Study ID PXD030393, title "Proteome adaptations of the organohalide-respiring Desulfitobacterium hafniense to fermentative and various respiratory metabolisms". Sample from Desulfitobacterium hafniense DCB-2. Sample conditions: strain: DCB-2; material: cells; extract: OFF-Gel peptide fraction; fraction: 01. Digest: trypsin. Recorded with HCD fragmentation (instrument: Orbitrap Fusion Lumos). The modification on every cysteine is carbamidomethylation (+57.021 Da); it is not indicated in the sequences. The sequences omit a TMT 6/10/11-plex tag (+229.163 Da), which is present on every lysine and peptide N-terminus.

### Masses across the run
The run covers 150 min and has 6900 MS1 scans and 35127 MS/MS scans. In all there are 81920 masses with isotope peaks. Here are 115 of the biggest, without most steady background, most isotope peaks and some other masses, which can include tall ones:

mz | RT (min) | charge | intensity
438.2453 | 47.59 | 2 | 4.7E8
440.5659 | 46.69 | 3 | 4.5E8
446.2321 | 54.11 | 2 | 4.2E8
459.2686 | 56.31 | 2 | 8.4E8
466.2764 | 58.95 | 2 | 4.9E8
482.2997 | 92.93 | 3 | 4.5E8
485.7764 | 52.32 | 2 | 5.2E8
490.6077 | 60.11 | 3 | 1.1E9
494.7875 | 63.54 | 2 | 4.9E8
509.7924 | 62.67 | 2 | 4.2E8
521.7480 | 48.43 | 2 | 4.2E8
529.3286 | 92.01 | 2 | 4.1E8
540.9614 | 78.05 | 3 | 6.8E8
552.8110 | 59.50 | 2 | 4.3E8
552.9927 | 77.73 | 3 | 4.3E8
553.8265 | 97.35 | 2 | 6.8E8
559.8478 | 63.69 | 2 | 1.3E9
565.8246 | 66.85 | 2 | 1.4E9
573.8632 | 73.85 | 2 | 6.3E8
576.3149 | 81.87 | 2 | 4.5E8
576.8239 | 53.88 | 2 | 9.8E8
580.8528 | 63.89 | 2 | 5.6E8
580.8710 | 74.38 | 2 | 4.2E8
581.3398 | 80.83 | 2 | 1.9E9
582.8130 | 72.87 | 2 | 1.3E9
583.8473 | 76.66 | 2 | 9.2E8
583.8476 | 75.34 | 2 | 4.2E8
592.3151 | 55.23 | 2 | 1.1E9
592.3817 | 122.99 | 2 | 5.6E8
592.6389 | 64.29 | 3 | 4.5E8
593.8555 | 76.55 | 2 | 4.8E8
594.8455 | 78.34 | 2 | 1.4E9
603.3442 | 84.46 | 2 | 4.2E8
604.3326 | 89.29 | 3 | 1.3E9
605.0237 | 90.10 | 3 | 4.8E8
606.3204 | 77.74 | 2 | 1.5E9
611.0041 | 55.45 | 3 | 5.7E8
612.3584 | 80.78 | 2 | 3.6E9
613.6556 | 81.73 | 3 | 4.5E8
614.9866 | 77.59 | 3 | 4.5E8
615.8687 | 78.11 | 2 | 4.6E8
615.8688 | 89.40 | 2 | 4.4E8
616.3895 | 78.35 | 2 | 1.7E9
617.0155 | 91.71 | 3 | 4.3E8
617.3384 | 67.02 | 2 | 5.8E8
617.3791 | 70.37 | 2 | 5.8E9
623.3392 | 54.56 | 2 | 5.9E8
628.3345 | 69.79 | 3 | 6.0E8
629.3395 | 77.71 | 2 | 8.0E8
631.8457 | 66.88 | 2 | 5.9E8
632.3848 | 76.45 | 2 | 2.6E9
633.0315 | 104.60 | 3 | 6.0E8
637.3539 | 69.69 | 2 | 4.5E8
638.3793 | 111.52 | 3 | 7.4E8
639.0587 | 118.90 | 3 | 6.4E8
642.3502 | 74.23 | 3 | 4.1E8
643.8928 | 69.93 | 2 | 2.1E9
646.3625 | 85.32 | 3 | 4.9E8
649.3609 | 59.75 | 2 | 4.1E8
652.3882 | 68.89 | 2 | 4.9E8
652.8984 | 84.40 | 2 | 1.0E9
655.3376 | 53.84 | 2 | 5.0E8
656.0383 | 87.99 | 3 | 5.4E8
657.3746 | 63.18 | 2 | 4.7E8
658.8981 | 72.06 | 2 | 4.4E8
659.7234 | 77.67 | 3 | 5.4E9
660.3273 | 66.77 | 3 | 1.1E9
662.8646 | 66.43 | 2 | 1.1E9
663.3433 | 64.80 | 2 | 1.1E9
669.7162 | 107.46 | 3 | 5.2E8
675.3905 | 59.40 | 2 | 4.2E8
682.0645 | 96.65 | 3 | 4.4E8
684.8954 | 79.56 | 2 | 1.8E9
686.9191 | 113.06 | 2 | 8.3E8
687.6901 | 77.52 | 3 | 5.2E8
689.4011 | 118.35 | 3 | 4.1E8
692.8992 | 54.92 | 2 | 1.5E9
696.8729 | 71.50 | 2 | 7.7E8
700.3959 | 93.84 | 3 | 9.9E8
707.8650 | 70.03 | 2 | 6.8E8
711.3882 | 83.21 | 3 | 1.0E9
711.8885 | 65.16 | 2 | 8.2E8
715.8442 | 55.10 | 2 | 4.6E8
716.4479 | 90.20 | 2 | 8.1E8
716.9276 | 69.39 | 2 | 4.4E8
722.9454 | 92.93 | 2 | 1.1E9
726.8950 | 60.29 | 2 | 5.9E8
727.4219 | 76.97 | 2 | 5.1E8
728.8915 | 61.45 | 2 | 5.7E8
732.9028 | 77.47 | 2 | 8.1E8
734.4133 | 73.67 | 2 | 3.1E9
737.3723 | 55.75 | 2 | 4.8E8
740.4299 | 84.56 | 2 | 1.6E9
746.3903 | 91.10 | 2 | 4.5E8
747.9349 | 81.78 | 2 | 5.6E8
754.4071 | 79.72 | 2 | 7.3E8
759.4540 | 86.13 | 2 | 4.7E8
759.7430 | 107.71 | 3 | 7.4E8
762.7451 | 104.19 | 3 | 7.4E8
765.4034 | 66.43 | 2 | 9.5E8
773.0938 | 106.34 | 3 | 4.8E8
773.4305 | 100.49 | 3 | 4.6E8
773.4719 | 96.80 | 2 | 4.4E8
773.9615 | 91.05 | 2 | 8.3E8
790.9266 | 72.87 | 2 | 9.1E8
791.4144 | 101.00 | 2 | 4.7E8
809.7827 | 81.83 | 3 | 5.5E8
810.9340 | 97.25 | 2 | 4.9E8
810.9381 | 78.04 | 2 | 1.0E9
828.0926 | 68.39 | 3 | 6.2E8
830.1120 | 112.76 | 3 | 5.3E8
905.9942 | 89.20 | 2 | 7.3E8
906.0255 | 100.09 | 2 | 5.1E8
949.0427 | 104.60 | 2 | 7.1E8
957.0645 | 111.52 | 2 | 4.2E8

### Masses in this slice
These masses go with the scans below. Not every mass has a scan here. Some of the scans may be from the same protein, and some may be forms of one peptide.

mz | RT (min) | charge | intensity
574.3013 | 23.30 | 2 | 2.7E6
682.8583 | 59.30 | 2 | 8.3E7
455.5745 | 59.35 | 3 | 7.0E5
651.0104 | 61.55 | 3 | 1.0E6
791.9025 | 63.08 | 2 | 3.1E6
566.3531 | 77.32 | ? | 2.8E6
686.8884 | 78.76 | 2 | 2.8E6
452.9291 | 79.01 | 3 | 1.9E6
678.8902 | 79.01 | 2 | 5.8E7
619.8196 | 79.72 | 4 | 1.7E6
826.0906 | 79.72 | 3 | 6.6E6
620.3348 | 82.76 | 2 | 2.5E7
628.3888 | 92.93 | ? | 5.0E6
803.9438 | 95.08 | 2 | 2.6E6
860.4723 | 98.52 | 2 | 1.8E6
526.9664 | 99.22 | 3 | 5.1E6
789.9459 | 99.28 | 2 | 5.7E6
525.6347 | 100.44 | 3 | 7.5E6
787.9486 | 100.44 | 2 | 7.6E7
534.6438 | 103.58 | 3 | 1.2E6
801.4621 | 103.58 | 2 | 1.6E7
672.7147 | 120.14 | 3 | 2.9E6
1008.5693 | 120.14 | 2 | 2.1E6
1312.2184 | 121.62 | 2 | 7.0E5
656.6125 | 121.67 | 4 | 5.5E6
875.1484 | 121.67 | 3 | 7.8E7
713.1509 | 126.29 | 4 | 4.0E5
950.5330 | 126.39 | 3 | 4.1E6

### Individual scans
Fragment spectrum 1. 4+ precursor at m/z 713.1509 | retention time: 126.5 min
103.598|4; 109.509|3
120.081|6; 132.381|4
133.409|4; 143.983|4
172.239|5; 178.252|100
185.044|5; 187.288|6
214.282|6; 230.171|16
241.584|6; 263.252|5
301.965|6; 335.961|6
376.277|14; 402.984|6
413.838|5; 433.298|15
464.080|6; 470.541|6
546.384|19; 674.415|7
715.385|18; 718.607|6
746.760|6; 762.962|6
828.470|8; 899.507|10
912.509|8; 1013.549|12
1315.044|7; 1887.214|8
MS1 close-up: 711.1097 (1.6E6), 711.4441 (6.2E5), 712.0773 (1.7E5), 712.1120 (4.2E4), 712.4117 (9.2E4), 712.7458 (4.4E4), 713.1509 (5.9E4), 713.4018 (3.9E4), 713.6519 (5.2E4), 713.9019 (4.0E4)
Best match: DAIGEIANISM(+15.99)GTAATTLSQLLGK
P(correct): 0.90
Alternatives: -
Peak labels: 376.277 -> y1; 433.298 -> y2; 546.384 -> y3; 715.385 -> b5; 828.470 -> b6; 899.507 -> b7; 1013.549 -> b8; 230.171 -> cleaved tag

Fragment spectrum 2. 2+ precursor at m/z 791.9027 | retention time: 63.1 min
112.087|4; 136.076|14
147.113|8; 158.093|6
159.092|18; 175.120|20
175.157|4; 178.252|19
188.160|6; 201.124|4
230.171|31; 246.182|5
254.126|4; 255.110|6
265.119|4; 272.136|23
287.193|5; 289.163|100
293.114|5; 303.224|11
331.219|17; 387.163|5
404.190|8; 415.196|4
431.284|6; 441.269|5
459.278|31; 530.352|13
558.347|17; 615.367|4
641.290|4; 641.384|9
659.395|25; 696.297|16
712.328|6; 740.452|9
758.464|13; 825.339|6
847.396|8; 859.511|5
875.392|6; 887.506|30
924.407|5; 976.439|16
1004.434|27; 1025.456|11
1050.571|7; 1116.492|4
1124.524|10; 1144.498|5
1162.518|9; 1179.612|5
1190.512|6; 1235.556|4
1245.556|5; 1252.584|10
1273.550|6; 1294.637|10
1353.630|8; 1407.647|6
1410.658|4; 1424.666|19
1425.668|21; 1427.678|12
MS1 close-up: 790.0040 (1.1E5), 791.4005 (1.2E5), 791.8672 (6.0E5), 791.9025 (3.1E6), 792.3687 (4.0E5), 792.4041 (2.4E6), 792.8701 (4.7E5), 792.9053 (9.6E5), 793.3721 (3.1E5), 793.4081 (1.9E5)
Best match: TQVTVEYEDNR
P(correct): 0.99
Alternatives: -
Peak labels: 175.120 -> y1; 289.163 -> y2; 404.190 -> y3; 696.297 -> y5; 825.339 -> y6; 924.407 -> y7; 1025.456 -> y8; 1124.524 -> y9; 1252.584 -> y10; 331.219 -> b1; 459.278 -> b2; 558.347 -> b3; 659.395 -> b4; 758.464 -> b5; 887.506 -> b6; 1050.571 -> b7; 1179.612 -> b8; 1294.637 -> b9; 158.093 -> y1-NH3; 272.136 -> y2-NH3; 387.163 -> y3-NH3; 1235.556 -> y10-NH3; 441.269 -> b2-H2O; 641.384 -> b4-H2O; 740.452 -> b5-H2O; 303.224 -> a1; 431.284 -> a2; 530.352 -> a3; 859.511 -> a6; 201.124 -> int VT; 265.119 -> int EY-CO; 293.114 -> int EY; 112.087 -> immonium R-NH3; 136.076 -> immonium Y; 230.171 -> cleaved tag

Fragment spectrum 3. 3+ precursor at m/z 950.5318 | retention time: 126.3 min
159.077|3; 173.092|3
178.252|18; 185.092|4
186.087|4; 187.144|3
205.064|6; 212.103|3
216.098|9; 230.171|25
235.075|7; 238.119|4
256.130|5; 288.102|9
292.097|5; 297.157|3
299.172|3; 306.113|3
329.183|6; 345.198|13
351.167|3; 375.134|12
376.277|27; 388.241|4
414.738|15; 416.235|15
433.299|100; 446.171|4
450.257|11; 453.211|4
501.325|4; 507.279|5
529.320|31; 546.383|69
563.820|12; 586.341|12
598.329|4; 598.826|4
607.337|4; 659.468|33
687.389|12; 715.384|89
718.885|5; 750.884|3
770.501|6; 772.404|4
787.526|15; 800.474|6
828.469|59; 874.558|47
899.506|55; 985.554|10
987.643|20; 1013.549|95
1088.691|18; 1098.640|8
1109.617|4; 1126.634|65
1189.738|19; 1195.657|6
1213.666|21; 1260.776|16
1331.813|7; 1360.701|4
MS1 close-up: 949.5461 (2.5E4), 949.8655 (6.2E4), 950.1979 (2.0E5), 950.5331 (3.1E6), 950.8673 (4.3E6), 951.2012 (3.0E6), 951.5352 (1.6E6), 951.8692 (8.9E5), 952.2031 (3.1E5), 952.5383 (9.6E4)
The same neutral mass as scan 1, at another charge and at about the same time. Shared peaks include that scan's b5, b6, b7, b8, y1, y2 and y3.
Best match: DAIGEIANISM(+15.99)GTAATTLSQLLGK
P(correct): 0.99
Alternatives: -
Peak labels: 376.277 -> y1; 433.299 -> y2; 546.383 -> y3; 659.468 -> y4; 787.526 -> y5; 874.558 -> y6; 987.643 -> y7; 1088.691 -> y8; 1189.738 -> y9; 1260.776 -> y10; 1331.813 -> y11; 345.198 -> b1; 416.235 -> b2; 529.320 -> b3; 586.341 -> b4; 715.384 -> b5; 828.469 -> b6; 899.506 -> b7; 1013.549 -> b8; 1126.634 -> b9; 1213.666 -> b10; 1360.701 -> b11; 770.501 -> y5-NH3; 1109.617 -> b9-NH3; 1195.657 -> b10-H2O; 388.241 -> a2; 501.325 -> a3; 687.389 -> a5; 800.474 -> a6; 985.554 -> a8; 1098.640 -> a9; 159.077 -> int GT; 173.092 -> int TA; 186.087 -> int AN; 205.064 -> int M(+15.99)G; 216.098 -> int SQ; 235.075 -> int SM(+15.99); 288.102 -> int M(+15.99)GT-H2O; 292.097 -> int SM(+15.99)G; 299.172 -> int IAN; 306.113 -> int M(+15.99)GT; 329.183 -> int LSQ; 230.171 -> cleaved tag

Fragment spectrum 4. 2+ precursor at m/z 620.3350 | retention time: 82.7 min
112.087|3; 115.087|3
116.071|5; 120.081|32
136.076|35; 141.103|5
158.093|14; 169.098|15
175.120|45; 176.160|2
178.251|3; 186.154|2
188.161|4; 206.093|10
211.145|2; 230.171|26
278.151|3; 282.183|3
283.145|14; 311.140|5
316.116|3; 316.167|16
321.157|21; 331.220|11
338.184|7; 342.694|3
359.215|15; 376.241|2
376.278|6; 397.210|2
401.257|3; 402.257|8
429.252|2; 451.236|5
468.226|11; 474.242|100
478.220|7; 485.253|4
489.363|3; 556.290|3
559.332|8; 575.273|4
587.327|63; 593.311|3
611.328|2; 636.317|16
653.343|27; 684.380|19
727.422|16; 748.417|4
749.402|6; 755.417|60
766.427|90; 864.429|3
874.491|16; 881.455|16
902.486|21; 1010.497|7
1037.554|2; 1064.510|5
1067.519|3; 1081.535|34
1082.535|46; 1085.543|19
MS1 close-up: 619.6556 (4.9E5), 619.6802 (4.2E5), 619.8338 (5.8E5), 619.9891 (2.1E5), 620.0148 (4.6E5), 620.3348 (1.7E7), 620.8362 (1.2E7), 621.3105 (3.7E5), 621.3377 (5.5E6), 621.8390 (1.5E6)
Best match: EDLPAFYR
P(correct): 0.99
Alternatives: -
Peak labels: 175.120 -> y1; 338.184 -> y2; 485.253 -> y3; 556.290 -> y4; 653.343 -> y5; 766.427 -> y6; 881.455 -> y7; 359.215 -> b1; 474.242 -> b2; 587.327 -> b3; 684.380 -> b4; 755.417 -> b5; 902.486 -> b6; 158.093 -> y1-NH3; 321.157 -> y2-NH3; 468.226 -> y3-NH3; 636.317 -> y5-NH3; 749.402 -> y6-NH3; 864.429 -> y7-NH3; 331.220 -> a1; 559.332 -> a3; 727.422 -> a5; 874.491 -> a6; 611.328 -> precursor-H2O(2+); 141.103 -> int PA-CO; 169.098 -> int PA; 211.145 -> int LP; 282.183 -> int LPA; 283.145 -> int FY-CO; 311.140 -> int FY; 316.167 -> int PAF; 397.210 -> int DLPA; 429.252 -> int LPAF; 112.087 -> immonium R-NH3; 120.081 -> immonium F; 136.076 -> immonium Y; 230.171 -> cleaved tag

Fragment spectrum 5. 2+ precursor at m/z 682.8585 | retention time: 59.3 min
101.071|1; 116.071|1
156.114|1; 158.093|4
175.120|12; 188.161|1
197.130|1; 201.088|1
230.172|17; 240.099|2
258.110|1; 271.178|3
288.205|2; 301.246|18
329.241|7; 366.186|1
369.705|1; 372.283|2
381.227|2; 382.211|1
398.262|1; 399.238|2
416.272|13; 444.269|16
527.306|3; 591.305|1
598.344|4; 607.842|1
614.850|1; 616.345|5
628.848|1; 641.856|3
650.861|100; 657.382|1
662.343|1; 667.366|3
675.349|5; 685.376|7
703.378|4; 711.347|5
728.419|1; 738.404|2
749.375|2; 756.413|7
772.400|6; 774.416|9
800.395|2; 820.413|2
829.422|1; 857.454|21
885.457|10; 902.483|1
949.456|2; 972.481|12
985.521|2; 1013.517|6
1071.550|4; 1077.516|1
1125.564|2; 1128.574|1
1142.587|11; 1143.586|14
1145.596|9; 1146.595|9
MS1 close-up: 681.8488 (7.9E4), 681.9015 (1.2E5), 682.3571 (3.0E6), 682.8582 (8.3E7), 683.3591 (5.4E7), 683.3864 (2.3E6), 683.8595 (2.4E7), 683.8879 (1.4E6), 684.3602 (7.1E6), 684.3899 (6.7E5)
Best match: VDM(+15.99)ASAEQIR
P(correct): 0.99
Alternatives: -
Peak labels: 175.120 -> y1; 288.205 -> y2; 616.345 -> y5; 703.378 -> y6; 774.416 -> y7; 329.241 -> b1; 444.269 -> b2; 591.305 -> b3; 662.343 -> b4; 749.375 -> b5; 820.413 -> b6; 949.456 -> b7; 1077.516 -> b8; 158.093 -> y1-NH3; 271.178 -> y2-NH3; 399.238 -> y3-NH3; 857.454 -> y8-CH4SO; 972.481 -> y9-CH4SO; 527.306 -> b3-CH4SO; 598.344 -> b4-CH4SO; 685.376 -> b5-CH4SO; 756.413 -> b6-CH4SO; 885.457 -> b7-CH4SO; 1013.517 -> b8-CH4SO; 301.246 -> a1; 416.272 -> a2; 650.861 -> precursor-CH4SO(2+); 101.071 -> immonium Q; 230.172 -> cleaved tag

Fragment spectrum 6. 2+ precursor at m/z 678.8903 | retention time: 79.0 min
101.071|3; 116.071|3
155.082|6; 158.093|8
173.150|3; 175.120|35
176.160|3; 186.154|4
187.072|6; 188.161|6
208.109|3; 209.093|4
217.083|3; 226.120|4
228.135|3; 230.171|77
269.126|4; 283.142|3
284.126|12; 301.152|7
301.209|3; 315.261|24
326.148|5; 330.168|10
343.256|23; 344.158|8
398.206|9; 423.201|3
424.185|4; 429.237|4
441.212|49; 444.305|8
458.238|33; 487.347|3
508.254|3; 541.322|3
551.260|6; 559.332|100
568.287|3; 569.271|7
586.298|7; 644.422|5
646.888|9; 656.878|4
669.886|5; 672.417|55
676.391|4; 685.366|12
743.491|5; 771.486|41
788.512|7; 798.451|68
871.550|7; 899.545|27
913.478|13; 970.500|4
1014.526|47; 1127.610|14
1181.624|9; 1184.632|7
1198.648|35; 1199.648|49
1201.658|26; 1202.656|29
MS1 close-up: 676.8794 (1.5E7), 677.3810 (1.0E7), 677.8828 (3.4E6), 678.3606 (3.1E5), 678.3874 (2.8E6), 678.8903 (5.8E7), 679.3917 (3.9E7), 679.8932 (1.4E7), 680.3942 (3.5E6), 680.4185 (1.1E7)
Best match: ITDIVQPGER
P(correct): 0.99
Alternatives: -
Peak labels: 175.120 -> y1; 458.238 -> y4; 586.298 -> y5; 685.366 -> y6; 798.451 -> y7; 913.478 -> y8; 1014.526 -> y9; 343.256 -> b1; 444.305 -> b2; 559.332 -> b3; 672.417 -> b4; 771.486 -> b5; 899.545 -> b6; 158.093 -> y1-NH3; 344.158 -> y3-NH3; 441.212 -> y4-NH3; 568.287 -> y5-H2O; 569.271 -> y5-NH3; 541.322 -> b3-H2O; 315.261 -> a1; 644.422 -> a4; 743.491 -> a5; 871.550 -> a6; 669.886 -> precursor-H2O(2+); 155.082 -> int PG; 187.072 -> int GE; 217.083 -> int TD; 226.120 -> int QP; 228.135 -> int VQ; 283.142 -> int QPG; 284.126 -> int PGE; 330.168 -> int TDI; 429.237 -> int TDIV; 101.071 -> immonium Q; 230.171 -> cleaved tag

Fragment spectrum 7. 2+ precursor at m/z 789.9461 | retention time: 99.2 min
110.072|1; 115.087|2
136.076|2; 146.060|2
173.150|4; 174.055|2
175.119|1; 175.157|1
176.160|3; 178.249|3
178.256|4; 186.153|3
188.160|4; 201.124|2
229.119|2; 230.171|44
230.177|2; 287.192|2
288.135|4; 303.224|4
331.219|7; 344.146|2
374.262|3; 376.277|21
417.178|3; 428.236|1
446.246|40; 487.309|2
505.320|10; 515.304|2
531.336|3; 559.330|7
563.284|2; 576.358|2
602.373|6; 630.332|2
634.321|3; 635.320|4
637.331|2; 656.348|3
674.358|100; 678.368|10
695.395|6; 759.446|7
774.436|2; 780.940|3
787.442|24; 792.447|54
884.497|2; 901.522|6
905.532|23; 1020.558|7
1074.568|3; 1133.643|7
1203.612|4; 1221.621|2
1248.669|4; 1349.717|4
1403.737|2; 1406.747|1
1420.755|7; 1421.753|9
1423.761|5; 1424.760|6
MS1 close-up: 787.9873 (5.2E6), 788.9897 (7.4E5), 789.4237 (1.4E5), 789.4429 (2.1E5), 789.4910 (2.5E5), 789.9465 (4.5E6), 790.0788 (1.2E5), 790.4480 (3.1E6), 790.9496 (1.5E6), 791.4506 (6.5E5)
Best match: TDLDLPW(+3.99)EK
P(correct): 0.90
Alternatives: -
Peak labels: 376.277 -> y1; 505.320 -> y2; 695.395 -> y3; 792.447 -> y4; 905.532 -> y5; 1020.558 -> y6; 1133.643 -> y7; 1248.669 -> y8; 331.219 -> b1; 446.246 -> b2; 559.330 -> b3; 674.358 -> b4; 787.442 -> b5; 884.497 -> b6; 1074.568 -> b7; 1203.612 -> b8; 487.309 -> y2-H2O; 678.368 -> y3-NH3; 774.436 -> y4-H2O; 428.236 -> b2-H2O; 656.348 -> b4-H2O; 303.224 -> a1; 531.336 -> a3; 759.446 -> a5; 780.940 -> precursor-H2O(2+); 201.124 -> int DL-CO; 229.119 -> int DL; 288.135 -> int PW(+3.99); 344.146 -> int DLD; 417.178 -> int PW(+3.99)E; 230.171 -> cleaved tag

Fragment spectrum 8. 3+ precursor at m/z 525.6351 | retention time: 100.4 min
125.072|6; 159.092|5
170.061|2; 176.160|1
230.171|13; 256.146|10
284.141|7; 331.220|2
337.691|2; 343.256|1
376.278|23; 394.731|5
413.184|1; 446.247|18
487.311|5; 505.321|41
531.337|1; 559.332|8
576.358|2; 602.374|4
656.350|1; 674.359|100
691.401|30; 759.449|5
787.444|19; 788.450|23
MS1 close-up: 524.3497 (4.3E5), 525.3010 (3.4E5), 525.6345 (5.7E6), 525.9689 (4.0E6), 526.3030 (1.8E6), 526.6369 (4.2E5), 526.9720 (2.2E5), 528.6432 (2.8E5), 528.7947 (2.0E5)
Relative to scan 7, the neutral mass is about 3.99 Da lighter. Recurring here: scan 7's b1, b2, b3, b4, b5, y1 and y2. Moved by the same mass: that scan's y3 to 691.401, y4 to 788.450.
Best match: TDLDLPWEK
P(correct): 0.99
Alternatives: -
Peak labels: 376.278 -> y1; 505.321 -> y2; 691.401 -> y3; 788.450 -> y4; 394.731 -> y4(2+); 331.220 -> b1; 446.247 -> b2; 559.332 -> b3; 674.359 -> b4; 787.444 -> b5; 487.311 -> y2-H2O; 337.691 -> y3-NH3(2+); 656.350 -> b4-H2O; 531.337 -> a3; 759.449 -> a5; 256.146 -> int PW-CO; 284.141 -> int PW; 413.184 -> int PWE; 159.092 -> immonium W; 230.171 -> cleaved tag

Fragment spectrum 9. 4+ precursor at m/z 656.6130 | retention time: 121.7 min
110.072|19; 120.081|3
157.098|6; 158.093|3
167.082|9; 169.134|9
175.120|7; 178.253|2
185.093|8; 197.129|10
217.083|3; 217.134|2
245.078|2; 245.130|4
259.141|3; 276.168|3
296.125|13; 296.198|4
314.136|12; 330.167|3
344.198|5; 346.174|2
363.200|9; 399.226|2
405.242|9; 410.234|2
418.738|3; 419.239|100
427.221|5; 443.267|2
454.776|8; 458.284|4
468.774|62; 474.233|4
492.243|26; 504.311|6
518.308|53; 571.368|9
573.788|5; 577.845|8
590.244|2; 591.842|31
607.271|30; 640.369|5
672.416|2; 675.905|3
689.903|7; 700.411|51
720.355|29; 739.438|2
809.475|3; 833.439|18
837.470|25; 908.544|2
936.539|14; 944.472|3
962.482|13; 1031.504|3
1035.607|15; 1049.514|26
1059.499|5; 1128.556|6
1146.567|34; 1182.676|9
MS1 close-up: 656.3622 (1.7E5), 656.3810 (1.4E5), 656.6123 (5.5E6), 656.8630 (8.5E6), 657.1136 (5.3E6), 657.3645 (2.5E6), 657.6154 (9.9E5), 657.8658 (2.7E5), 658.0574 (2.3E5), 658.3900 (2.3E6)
Best match: DLLEHVVFPVVPSELLDESTR
P(correct): 0.99
Alternatives: -
Peak labels: 175.120 -> y1; 276.168 -> y2; 363.200 -> y3; 492.243 -> y4; 607.271 -> y5; 720.355 -> y6; 833.439 -> y7; 962.482 -> y8; 1049.514 -> y9; 1146.567 -> y10; 573.788 -> y10(2+); 458.284 -> b2; 571.368 -> b3; 700.411 -> b4; 837.470 -> b5; 419.239 -> b5(2+); 936.539 -> b6; 468.774 -> b6(2+); 1035.607 -> b7; 518.308 -> b7(2+); 1182.676 -> b8; 591.842 -> b8(2+); 640.369 -> b9(2+); 689.903 -> b10(2+); 739.438 -> b11(2+); 158.093 -> y1-NH3; 259.141 -> y2-NH3; 346.174 -> y3-NH3; 474.233 -> y4-H2O; 590.244 -> y5-NH3; 944.472 -> y8-H2O; 1031.504 -> y9-H2O; 1128.556 -> y10-H2O; 410.234 -> b5-H2O(2+); 672.416 -> a4; 809.475 -> a5; 908.544 -> a6; 157.098 -> int PS-CO; 167.082 -> int PS-H2O; 169.134 -> int PV-CO; 185.093 -> int PS; 197.129 -> int PV; 217.083 -> int SE; 217.134 -> int FP-CO; 245.078 -> int DE; 245.130 -> int FP; 296.125 -> int PSE-H2O; 296.198 -> int PVV; 314.136 -> int PSE; 330.167 -> int SEL; 344.198 -> int VFP; 427.221 -> int PSEL; 443.267 -> int VVFP; 110.072 -> immonium H; 120.081 -> immonium F

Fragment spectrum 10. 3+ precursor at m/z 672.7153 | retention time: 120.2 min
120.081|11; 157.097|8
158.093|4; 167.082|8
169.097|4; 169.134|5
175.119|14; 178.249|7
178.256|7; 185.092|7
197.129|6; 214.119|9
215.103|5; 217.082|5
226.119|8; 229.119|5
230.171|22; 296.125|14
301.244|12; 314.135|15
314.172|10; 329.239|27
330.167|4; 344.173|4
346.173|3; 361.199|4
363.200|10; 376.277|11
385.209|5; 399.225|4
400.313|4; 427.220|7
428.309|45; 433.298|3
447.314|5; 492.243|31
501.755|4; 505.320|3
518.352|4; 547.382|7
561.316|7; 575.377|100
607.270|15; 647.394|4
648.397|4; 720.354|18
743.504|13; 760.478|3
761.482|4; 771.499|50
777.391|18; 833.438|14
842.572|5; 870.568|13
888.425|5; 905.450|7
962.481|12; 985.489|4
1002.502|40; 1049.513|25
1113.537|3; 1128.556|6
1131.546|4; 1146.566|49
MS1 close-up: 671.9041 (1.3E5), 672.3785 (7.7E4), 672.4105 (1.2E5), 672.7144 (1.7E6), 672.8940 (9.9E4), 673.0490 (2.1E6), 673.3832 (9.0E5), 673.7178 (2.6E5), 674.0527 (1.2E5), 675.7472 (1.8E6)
Compared with scan 9, the neutral mass is about 607.30 Da lighter. The peaks in common include that scan's y3, y4, y5, y6, y7, y8, y9 and y10. Shifted by that mass: scan 9's b6 to 329.239 (b1 here), b7 to 428.309 (b2 here), b8 to 575.377 (b3 here).
Best match: VVFPVVPSELLDESTR
P(correct): 0.99
Alternatives: -
Peak labels: 175.119 -> y1; 363.200 -> y3; 492.243 -> y4; 607.270 -> y5; 720.354 -> y6; 833.438 -> y7; 962.481 -> y8; 1049.513 -> y9; 1146.566 -> y10; 329.239 -> b1; 428.309 -> b2; 575.377 -> b3; 771.499 -> b5; 870.568 -> b6; 158.093 -> y1-NH3; 346.173 -> y3-NH3; 1128.556 -> y10-H2O; 301.244 -> a1; 400.313 -> a2; 547.382 -> a3; 743.504 -> a5; 842.572 -> a6; 157.097 -> int PS-CO; 167.082 -> int PS-H2O; 169.134 -> int PV-CO; 185.092 -> int PS; 197.129 -> int PV; 217.082 -> int SE; 229.119 -> int LD; 296.125 -> int PSE-H2O; 314.135 -> int PSE; 330.167 -> int SEL; 427.220 -> int PSEL; 120.081 -> immonium F; 230.171 -> cleaved tag

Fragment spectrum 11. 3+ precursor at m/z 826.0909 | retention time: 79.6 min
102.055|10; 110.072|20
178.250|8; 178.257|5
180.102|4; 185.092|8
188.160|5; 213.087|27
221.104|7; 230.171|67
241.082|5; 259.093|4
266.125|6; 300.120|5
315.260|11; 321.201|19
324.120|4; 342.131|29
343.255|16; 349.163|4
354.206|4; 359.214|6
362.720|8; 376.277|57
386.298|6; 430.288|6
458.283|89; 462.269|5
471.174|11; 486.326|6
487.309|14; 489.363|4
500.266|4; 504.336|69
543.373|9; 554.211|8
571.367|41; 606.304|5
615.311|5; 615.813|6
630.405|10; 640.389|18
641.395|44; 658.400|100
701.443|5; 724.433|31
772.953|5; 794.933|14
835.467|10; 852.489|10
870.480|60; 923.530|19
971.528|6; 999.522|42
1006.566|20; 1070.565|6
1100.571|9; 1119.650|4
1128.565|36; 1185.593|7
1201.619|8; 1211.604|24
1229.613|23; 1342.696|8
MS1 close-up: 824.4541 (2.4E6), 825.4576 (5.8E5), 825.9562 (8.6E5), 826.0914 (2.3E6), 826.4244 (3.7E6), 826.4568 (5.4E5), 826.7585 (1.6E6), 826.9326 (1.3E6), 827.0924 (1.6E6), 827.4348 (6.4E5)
Best match: LDISPDEETLM(+15.99)AQM(+15.99)HQK
P(correct): 0.99
Alternatives: -
Peak labels: 376.277 -> y1; 504.336 -> y2; 641.395 -> y3; 321.201 -> y3(2+); 343.255 -> b1; 458.283 -> b2; 571.367 -> b3; 658.400 -> b4; 870.480 -> b6; 999.522 -> b7; 1128.565 -> b8; 1229.613 -> b9; 1342.696 -> b10; 486.326 -> y2-H2O; 487.309 -> y2-NH3; 724.433 -> y4-CH4SO; 852.489 -> y5-CH4SO; 923.530 -> y6-CH4SO; 1070.565 -> y7-CH4SO; 615.813 -> y8-NH3(2+); 640.389 -> b4-H2O; 1211.604 -> b9-H2O; 315.260 -> a1; 430.288 -> a2; 543.373 -> a3; 630.405 -> a4; 971.528 -> a7; 1100.571 -> a8; 1201.619 -> a9; 185.092 -> int SP; 213.087 -> int PD; 241.082 -> int EE-H2O; 259.093 -> int EE; 266.125 -> int HQ; 300.120 -> int SPD; 324.120 -> int PDE-H2O; 342.131 -> int PDE; 471.174 -> int PDEE; 102.055 -> immonium E; 110.072 -> immonium H; 230.171 -> cleaved tag

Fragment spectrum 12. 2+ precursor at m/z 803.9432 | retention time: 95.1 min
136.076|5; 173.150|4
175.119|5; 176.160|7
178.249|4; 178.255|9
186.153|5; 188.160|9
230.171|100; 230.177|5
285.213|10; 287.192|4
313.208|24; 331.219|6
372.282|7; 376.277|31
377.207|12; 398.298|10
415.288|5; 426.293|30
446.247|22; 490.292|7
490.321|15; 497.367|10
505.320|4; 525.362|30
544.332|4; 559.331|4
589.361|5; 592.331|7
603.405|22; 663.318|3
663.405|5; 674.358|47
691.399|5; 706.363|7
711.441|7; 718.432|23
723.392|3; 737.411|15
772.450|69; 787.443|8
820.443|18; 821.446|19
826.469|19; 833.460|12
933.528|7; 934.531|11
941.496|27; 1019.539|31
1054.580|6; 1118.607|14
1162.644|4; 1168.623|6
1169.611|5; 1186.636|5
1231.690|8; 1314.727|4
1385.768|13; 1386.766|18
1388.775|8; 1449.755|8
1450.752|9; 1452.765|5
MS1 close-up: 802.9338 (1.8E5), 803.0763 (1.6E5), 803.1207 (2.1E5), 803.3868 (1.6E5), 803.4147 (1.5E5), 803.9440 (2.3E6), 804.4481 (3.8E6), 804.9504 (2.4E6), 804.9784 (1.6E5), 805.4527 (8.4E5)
Relative to scan 8, this peptide measures about 31.99 Da heavier. The peaks in common include that scan's b1, b2, b3, b4, b5, y1 and y2. Moved by the same mass: that scan's y3 to 723.392, y4 to 820.443.
Best match: TDLDLPW(+31.99)EK
P(correct): 0.90
Alternatives: -
Peak labels: 376.277 -> y1; 505.320 -> y2; 723.392 -> y3; 820.443 -> y4; 933.528 -> y5; 331.219 -> b1; 446.247 -> b2; 559.331 -> b3; 674.358 -> b4; 787.443 -> b5; 706.363 -> y3-NH3; 230.171 -> cleaved tag; 821.446 -> y4 M+1

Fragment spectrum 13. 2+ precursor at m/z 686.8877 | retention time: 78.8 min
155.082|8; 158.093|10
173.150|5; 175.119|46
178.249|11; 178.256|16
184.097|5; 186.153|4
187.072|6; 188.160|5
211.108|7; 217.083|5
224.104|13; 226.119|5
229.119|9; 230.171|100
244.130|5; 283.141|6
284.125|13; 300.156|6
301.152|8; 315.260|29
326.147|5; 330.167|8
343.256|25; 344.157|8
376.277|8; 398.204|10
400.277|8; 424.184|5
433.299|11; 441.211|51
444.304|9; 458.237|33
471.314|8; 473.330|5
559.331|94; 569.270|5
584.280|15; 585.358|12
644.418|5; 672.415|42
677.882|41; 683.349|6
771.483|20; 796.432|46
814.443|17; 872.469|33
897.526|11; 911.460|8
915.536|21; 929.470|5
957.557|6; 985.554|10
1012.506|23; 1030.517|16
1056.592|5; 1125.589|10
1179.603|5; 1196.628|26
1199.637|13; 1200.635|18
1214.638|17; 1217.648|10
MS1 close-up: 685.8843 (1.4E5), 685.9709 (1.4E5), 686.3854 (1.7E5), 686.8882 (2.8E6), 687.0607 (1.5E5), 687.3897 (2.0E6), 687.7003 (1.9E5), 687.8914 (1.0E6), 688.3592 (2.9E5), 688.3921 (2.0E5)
Best match: no confident match

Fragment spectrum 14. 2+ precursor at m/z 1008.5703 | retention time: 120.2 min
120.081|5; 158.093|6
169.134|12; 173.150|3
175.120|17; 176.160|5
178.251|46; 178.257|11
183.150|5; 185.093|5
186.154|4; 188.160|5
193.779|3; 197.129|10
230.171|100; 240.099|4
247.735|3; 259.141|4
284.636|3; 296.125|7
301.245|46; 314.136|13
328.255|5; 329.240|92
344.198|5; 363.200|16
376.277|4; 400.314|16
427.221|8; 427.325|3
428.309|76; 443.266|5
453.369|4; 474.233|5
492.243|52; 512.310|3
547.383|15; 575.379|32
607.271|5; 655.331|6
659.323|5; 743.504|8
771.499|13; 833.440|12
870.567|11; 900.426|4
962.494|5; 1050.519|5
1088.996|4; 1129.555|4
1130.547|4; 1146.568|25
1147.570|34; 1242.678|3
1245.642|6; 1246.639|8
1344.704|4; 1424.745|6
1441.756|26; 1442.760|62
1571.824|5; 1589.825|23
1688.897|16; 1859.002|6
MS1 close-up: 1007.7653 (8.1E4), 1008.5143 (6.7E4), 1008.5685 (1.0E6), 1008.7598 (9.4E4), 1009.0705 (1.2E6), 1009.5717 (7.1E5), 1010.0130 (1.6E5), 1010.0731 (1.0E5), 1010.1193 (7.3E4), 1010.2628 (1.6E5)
The same neutral mass as scan 10, at another charge and at about the same time. The peaks in common include that scan's b5, b6, y1, y3, y4, y5, y7 and y10.
Best match: VVFPVVPSELLDESTR
P(correct): 0.99
Alternatives: -
Peak labels: 175.120 -> y1; 363.200 -> y3; 492.243 -> y4; 607.271 -> y5; 833.440 -> y7; 1146.568 -> y10; 1245.642 -> y11; 1344.704 -> y12; 1441.756 -> y13; 329.240 -> b1; 428.309 -> b2; 575.379 -> b3; 771.499 -> b5; 870.567 -> b6; 158.093 -> y1-NH3; 259.141 -> y2-NH3; 474.233 -> y4-H2O; 1424.745 -> y13-NH3; 301.245 -> a1; 400.314 -> a2; 547.383 -> a3; 743.504 -> a5; 169.134 -> int PV-CO; 185.093 -> int PS; 197.129 -> int PV; 296.125 -> int PSE-H2O; 314.136 -> int PSE; 344.198 -> int VFP; 427.221 -> int PSEL; 443.266 -> int VFPV; 655.331 -> int PSELLD; 120.081 -> immonium F; 230.171 -> cleaved tag; 1147.570 -> y10 M+1; 1246.639 -> y11 M+1

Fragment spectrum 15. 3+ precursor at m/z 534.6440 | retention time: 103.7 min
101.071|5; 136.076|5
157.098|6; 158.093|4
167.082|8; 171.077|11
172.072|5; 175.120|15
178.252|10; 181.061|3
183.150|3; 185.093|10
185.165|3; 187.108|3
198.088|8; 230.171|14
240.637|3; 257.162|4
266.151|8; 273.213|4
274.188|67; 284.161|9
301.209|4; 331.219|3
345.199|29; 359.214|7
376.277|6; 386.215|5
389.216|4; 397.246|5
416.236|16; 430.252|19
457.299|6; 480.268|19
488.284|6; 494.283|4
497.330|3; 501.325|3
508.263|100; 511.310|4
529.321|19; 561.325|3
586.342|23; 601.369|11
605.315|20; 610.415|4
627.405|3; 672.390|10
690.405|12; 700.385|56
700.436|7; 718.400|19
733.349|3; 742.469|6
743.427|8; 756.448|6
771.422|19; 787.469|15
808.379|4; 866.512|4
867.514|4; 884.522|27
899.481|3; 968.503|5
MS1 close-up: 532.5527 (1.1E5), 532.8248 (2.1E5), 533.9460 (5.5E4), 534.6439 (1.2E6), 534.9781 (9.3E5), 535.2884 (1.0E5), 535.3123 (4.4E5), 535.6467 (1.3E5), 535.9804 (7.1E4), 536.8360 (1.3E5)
Best match: DYPIPSVIVDVR
P(correct): 0.99
Alternatives: -
Peak labels: 175.120 -> y1; 274.188 -> y2; 389.216 -> y3; 488.284 -> y4; 601.369 -> y5; 700.436 -> y6; 787.469 -> y7; 884.522 -> y8; 345.199 -> b1; 508.263 -> b2; 605.315 -> b3; 718.400 -> b4; 158.093 -> y1-NH3; 257.162 -> y2-NH3; 866.512 -> y8-H2O; 700.385 -> b4-H2O; 480.268 -> a2; 690.405 -> a4; 157.098 -> int PS-CO; 167.082 -> int PS-H2O; 185.093 -> int PS; 187.108 -> int SV; 266.151 -> int PSV-H2O; 284.161 -> int PSV; 397.246 -> int IPSV; 136.076 -> immonium Y; 230.171 -> cleaved tag

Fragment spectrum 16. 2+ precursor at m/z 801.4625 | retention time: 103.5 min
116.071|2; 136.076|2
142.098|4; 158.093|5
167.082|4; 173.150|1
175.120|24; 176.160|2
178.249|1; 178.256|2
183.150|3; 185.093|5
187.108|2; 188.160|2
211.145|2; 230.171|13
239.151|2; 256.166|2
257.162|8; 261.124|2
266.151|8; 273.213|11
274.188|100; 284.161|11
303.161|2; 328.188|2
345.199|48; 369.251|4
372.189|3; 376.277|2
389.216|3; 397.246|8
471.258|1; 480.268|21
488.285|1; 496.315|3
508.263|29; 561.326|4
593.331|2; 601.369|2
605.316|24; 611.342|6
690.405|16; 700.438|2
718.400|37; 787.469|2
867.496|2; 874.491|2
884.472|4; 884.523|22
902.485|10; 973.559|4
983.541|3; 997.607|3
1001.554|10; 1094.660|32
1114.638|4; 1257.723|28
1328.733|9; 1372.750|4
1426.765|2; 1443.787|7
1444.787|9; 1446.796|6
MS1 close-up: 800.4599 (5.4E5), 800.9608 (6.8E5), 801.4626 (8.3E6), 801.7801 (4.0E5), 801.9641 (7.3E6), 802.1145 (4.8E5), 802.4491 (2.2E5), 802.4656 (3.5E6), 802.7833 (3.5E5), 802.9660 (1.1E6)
Same neutral mass as scan 15, at another charge and at about the same time. The peaks in common include that scan's y1, y2, y3, y4, y5, y6, y7 and y8.
Best match: DYPIPSVIVDVR
P(correct): 0.99
Alternatives: -
Peak labels: 175.120 -> y1; 274.188 -> y2; 389.216 -> y3; 488.285 -> y4; 601.369 -> y5; 700.438 -> y6; 787.469 -> y7; 884.523 -> y8; 997.607 -> y9; 1094.660 -> y10; 1257.723 -> y11; 345.199 -> b1; 508.263 -> b2; 605.316 -> b3; 718.400 -> b4; 902.485 -> b6; 1001.554 -> b7; 1114.638 -> b8; 1328.733 -> b10; 158.093 -> y1-NH3; 257.162 -> y2-NH3; 372.189 -> y3-NH3; 471.258 -> y4-NH3; 867.496 -> y8-NH3; 884.472 -> b6-H2O; 983.541 -> b7-H2O; 480.268 -> a2; 690.405 -> a4; 874.491 -> a6; 973.559 -> a7; 167.082 -> int PS-H2O; 183.150 -> int PI-CO; 185.093 -> int PS; 187.108 -> int SV; 211.145 -> int PI; 261.124 -> int YP; 266.151 -> int PSV-H2O; 284.161 -> int PSV; 328.188 -> int IVD; 397.246 -> int IPSV; 496.315 -> int PSVIV; 611.342 -> int PSVIVD; 136.076 -> immonium Y; 230.171 -> cleaved tag

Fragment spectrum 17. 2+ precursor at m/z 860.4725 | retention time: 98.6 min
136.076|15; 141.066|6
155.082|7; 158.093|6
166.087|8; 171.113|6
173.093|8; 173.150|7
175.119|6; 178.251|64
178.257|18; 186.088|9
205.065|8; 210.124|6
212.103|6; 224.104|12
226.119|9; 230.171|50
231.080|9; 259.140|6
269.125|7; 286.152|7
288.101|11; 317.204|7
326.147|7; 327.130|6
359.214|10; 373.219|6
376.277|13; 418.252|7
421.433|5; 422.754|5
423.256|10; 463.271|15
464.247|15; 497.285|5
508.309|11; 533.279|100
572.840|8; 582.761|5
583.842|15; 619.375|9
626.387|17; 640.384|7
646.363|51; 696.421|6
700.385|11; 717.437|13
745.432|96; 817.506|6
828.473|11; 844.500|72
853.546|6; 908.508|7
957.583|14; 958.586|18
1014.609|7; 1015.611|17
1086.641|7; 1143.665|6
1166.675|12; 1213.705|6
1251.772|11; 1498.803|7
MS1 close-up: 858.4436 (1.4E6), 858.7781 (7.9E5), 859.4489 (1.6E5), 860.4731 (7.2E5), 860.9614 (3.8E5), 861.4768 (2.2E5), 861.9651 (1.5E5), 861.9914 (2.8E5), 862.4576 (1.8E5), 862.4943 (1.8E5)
Best match: unknown

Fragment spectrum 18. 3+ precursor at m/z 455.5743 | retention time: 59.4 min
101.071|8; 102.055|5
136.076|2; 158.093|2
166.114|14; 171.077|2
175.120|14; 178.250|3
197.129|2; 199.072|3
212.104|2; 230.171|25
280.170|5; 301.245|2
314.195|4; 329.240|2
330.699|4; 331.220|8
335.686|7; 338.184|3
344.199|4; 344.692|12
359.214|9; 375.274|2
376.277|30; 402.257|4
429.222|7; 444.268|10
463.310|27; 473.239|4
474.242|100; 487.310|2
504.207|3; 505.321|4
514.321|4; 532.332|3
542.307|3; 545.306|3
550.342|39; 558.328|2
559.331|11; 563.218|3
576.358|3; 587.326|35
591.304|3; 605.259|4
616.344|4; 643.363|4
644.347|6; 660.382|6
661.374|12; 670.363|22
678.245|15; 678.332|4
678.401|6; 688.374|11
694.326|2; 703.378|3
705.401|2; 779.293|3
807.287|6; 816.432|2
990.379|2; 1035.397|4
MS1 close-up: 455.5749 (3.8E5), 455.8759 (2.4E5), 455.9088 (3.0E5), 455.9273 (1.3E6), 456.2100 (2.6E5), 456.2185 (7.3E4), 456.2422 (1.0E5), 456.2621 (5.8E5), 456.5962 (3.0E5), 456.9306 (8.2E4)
The same neutral mass as scan 5, in a different charge state and at about the same time. The peaks in common include that scan's b1, b2, b3, y1, y5 and y6.
Best match: VDM(+15.99)ASAEQIR
P(correct): 0.90
Alternatives: -
Peak labels: 175.120 -> y1; 545.306 -> y4; 616.344 -> y5; 703.378 -> y6; 329.240 -> b1; 444.268 -> b2; 591.304 -> b3; 158.093 -> y1-NH3; 301.245 -> a1; 101.071 -> immonium Q; 102.055 -> immonium E; 230.171 -> cleaved tag

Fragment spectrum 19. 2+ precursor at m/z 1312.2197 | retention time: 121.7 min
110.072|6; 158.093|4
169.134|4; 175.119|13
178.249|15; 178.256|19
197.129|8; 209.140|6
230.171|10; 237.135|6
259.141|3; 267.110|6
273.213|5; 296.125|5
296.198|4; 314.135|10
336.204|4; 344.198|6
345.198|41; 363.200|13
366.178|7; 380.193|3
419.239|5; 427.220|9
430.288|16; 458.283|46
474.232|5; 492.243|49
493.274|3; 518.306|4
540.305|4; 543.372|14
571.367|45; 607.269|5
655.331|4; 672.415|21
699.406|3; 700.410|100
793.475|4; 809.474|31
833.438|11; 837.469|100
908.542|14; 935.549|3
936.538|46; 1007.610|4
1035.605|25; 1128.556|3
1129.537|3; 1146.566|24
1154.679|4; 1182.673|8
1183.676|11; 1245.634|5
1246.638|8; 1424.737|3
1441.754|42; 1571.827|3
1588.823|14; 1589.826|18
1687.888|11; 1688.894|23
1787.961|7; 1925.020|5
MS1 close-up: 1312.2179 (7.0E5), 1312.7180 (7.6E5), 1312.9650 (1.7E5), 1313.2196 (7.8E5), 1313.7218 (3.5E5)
The same neutral mass as scan 9, at another charge and at about the same time. Shared peaks include that scan's b7, b8, y1, y3, y4, y5, y7 and y10.
Best match: DLLEHVVFPVVPSELLDESTR
P(correct): 0.99
Alternatives: -
Peak labels: 175.119 -> y1; 363.200 -> y3; 492.243 -> y4; 607.269 -> y5; 833.438 -> y7; 1146.566 -> y10; 1245.634 -> y11; 1441.754 -> y13; 1588.823 -> y14; 1687.888 -> y15; 345.198 -> b1; 458.283 -> b2; 571.367 -> b3; 700.410 -> b4; 837.469 -> b5; 936.538 -> b6; 1035.605 -> b7; 1182.673 -> b8; 158.093 -> y1-NH3; 259.141 -> y2-NH3; 474.232 -> y4-H2O; 1128.556 -> y10-H2O; 1129.537 -> y10-NH3; 1424.737 -> y13-NH3; 430.288 -> a2; 543.372 -> a3; 672.415 -> a4; 809.474 -> a5; 908.542 -> a6; 1007.610 -> a7; 1154.679 -> a8; 169.134 -> int PV-CO; 197.129 -> int PV; 209.140 -> int HV-CO; 237.135 -> int HV; 267.110 -> int EH; 296.125 -> int PSE-H2O; 296.198 -> int PVV; 314.135 -> int PSE; 336.204 -> int HVV; 344.198 -> int VFP; 366.178 -> int EHV; 380.193 -> int LEH; 427.220 -> int PSEL; 493.274 -> int LLEH; 540.305 -> int PSELL; 655.331 -> int PSELLD; 110.072 -> immonium H; 230.171 -> cleaved tag; 1183.676 -> b8 M+1; 1246.638 -> y11 M+1; 1589.826 -> y14 M+1

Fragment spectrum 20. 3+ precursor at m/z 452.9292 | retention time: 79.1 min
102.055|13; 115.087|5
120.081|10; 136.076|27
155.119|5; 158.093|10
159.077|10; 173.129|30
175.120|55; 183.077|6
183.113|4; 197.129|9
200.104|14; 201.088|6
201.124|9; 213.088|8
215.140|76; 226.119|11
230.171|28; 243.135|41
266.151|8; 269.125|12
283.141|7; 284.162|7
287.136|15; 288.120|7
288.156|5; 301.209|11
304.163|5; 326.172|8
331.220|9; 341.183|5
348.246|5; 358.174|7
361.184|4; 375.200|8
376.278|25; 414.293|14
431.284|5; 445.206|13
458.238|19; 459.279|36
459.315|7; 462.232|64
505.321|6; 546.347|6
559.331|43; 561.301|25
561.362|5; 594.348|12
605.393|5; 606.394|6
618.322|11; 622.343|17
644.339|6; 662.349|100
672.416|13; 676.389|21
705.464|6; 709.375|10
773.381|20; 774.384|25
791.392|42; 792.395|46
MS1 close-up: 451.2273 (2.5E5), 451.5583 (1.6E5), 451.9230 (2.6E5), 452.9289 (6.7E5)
The same neutral mass as scan 6, in a different charge state and at about the same time. Shared peaks include scan 6's b3, b4, y1 and y4.
Best match: ITDIVQPGER
P(correct): 0.90
Alternatives: -
Peak labels: 175.120 -> y1; 304.163 -> y2; 361.184 -> y3; 458.238 -> y4; 559.331 -> b3; 672.416 -> b4; 158.093 -> y1-NH3; 287.136 -> y2-NH3; 102.055 -> immonium E; 230.171 -> cleaved tag

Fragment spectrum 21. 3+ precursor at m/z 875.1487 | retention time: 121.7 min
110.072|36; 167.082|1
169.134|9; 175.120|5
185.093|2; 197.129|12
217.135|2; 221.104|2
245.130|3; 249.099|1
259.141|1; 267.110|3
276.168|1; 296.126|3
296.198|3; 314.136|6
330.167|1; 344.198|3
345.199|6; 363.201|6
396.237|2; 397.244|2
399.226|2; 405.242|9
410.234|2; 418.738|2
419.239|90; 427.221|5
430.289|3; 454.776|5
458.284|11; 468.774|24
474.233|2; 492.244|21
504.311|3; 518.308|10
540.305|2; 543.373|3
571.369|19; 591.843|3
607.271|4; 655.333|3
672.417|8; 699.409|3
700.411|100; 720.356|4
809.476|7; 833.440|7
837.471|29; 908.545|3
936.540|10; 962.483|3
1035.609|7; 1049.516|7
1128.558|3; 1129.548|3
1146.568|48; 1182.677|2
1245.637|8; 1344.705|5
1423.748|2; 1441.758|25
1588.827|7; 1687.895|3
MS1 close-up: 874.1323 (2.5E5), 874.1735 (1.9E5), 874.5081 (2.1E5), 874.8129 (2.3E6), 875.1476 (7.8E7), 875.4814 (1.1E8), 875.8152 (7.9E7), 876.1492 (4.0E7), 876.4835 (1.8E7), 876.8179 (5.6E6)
Same neutral mass as scan 19, at another charge and at about the same time. Recurring here: scan 19's y4, y5, y7, y10, y11, y13, y14 and y15.
Best match: DLLEHVVFPVVPSELLDESTR
P(correct): 0.99
Alternatives: -
Peak labels: 175.120 -> y1; 276.168 -> y2; 363.201 -> y3; 492.244 -> y4; 607.271 -> y5; 720.356 -> y6; 833.440 -> y7; 962.483 -> y8; 1049.516 -> y9; 1146.568 -> y10; 1245.637 -> y11; 1344.705 -> y12; 1441.758 -> y13; 1588.827 -> y14; 1687.895 -> y15; 345.199 -> b1; 458.284 -> b2; 571.369 -> b3; 700.411 -> b4; 837.471 -> b5; 419.239 -> b5(2+); 936.540 -> b6; 468.774 -> b6(2+); 1035.609 -> b7; 518.308 -> b7(2+); 1182.677 -> b8; 591.843 -> b8(2+); 259.141 -> y2-NH3; 474.233 -> y4-H2O; 1128.558 -> y10-H2O; 1129.548 -> y10-NH3; 1423.748 -> y13-H2O; 410.234 -> b5-H2O(2+); 430.289 -> a2; 543.373 -> a3; 672.417 -> a4; 809.476 -> a5; 908.545 -> a6; 167.082 -> int PS-H2O; 169.134 -> int PV-CO; 185.093 -> int PS; 197.129 -> int PV; 217.135 -> int FP-CO; 245.130 -> int FP; 249.099 -> int EH-H2O; 267.110 -> int EH; 296.126 -> int PSE-H2O; 296.198 -> int PVV; 314.136 -> int PSE; 330.167 -> int SEL; 344.198 -> int VFP; 427.221 -> int PSEL; 540.305 -> int PSELL; 655.333 -> int PSELLD; 110.072 -> immonium H

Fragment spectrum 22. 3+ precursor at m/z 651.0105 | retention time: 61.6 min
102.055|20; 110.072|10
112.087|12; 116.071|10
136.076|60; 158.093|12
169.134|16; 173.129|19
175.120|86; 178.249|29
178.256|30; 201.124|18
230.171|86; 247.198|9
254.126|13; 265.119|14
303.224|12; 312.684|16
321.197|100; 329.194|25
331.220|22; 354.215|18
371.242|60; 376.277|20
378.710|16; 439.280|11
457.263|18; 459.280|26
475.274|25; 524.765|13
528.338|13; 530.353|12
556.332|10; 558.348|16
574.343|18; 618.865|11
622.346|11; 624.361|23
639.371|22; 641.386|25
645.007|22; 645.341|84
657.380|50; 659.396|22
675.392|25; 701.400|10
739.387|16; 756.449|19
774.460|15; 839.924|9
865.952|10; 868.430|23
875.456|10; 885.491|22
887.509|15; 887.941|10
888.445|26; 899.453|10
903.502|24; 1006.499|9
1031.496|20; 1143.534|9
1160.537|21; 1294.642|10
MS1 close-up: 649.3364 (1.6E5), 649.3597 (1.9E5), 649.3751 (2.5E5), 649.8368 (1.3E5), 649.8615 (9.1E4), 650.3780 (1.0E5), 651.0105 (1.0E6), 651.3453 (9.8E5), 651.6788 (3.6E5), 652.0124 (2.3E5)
Best match: unidentified

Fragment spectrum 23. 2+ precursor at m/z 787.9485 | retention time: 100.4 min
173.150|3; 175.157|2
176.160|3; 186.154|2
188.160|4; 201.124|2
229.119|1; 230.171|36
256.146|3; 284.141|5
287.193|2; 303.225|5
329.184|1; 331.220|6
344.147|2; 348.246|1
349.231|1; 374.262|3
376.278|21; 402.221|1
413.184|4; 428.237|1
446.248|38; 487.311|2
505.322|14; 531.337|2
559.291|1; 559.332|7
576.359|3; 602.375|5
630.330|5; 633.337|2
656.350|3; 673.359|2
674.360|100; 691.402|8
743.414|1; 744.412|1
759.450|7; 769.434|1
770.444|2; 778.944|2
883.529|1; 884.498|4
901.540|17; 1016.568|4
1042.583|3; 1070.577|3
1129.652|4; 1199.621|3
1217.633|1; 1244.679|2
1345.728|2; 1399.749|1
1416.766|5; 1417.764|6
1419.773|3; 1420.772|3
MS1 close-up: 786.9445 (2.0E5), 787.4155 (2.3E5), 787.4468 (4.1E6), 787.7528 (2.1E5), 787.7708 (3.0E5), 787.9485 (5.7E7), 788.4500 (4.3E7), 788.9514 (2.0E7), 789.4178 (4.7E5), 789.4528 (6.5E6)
Same neutral mass as scan 8, in a different charge state and at about the same time. The peaks in common include that scan's b1, b2, b3, b4, y1, y2 and y3.
Best match: TDLDLPWEK
P(correct): 0.99
Alternatives: -
Peak labels: 376.278 -> y1; 505.322 -> y2; 691.402 -> y3; 901.540 -> y5; 1016.568 -> y6; 1129.652 -> y7; 1244.679 -> y8; 331.220 -> b1; 446.248 -> b2; 559.332 -> b3; 674.360 -> b4; 884.498 -> b6; 1070.577 -> b7; 1199.621 -> b8; 487.311 -> y2-H2O; 770.444 -> y4-H2O; 883.529 -> y5-H2O; 428.237 -> b2-H2O; 656.350 -> b4-H2O; 769.434 -> b5-H2O; 303.225 -> a1; 531.337 -> a3; 1042.583 -> a7; 778.944 -> precursor-H2O(2+); 201.124 -> int DL-CO; 229.119 -> int DL; 256.146 -> int PW-CO; 284.141 -> int PW; 344.147 -> int DLD; 413.184 -> int PWE; 230.171 -> cleaved tag

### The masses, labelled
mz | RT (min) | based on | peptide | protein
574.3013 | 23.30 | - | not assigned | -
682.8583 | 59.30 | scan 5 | VDM(+15.99)ASAEQIR | CheC, inhibitor of MCP methylation / FliN fusion protein (B8FTQ8)
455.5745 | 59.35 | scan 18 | VDM(+15.99)ASAEQIR | CheC, inhibitor of MCP methylation / FliN fusion protein (B8FTQ8)
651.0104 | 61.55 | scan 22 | not assigned | -
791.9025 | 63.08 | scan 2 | TQVTVEYEDNR | metK
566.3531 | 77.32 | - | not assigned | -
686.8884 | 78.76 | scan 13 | not assigned | -
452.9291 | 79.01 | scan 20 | ITDIVQPGER | CheC, inhibitor of MCP methylation / FliN fusion protein (B8FTQ8)
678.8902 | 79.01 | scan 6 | ITDIVQPGER | CheC, inhibitor of MCP methylation / FliN fusion protein (B8FTQ8)
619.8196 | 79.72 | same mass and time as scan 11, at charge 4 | LDISPDEETLM(+15.99)AQM(+15.99)HQK | Methicillin resistance protein (B8FZ86)
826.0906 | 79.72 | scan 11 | LDISPDEETLM(+15.99)AQM(+15.99)HQK | Methicillin resistance protein (B8FZ86)
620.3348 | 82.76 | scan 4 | EDLPAFYR | Methicillin resistance protein (B8FZ86)
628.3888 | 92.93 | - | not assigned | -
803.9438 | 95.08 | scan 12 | TDLDLPW(+31.99)EK | metK
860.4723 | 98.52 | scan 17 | not assigned | -
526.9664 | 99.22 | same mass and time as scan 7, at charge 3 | TDLDLPW(+3.99)EK | metK
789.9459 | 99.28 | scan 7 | TDLDLPW(+3.99)EK | metK
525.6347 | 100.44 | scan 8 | TDLDLPWEK | metK
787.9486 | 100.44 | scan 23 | TDLDLPWEK | metK
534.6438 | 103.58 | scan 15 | DYPIPSVIVDVR | CheC, inhibitor of MCP methylation / FliN fusion protein (B8FTQ8)
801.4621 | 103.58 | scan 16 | DYPIPSVIVDVR | CheC, inhibitor of MCP methylation / FliN fusion protein (B8FTQ8)
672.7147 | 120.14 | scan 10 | VVFPVVPSELLDESTR | metK
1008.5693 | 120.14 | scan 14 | VVFPVVPSELLDESTR | metK
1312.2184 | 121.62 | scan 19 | DLLEHVVFPVVPSELLDESTR | metK
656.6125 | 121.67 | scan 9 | DLLEHVVFPVVPSELLDESTR | metK
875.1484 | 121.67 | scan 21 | DLLEHVVFPVVPSELLDESTR | metK
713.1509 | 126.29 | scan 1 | DAIGEIANISM(+15.99)GTAATTLSQLLGK | CheC, inhibitor of MCP methylation / FliN fusion protein (B8FTQ8)
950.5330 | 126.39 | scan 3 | DAIGEIANISM(+15.99)GTAATTLSQLLGK | CheC, inhibitor of MCP methylation / FliN fusion protein (B8FTQ8)

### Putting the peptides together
- Scans 1, 3, 5, 6, 15, 16, 18 and 20: 4 peptides of CheC, inhibitor of MCP methylation / FliN fusion protein (Dhaf_4142, B8FTQ8). These scans cover residues 39-62, 71-80, 82-93 and 400-409 of its 417 residues.
- Scans 2, 7, 8, 9, 10, 12, 14, 19, 21 and 23: 4 peptides of S-adenosylmethionine synthase (metK, B8FSB9). These scans cover residues 178-188, 213-233 and 375-383 of its 396 residues.
- Scans 4 and 11: 2 peptides of Methicillin resistance protein (Dhaf_4843, B8FZ86). These scans cover residues 152-168 and 189-196 of its 360 residues.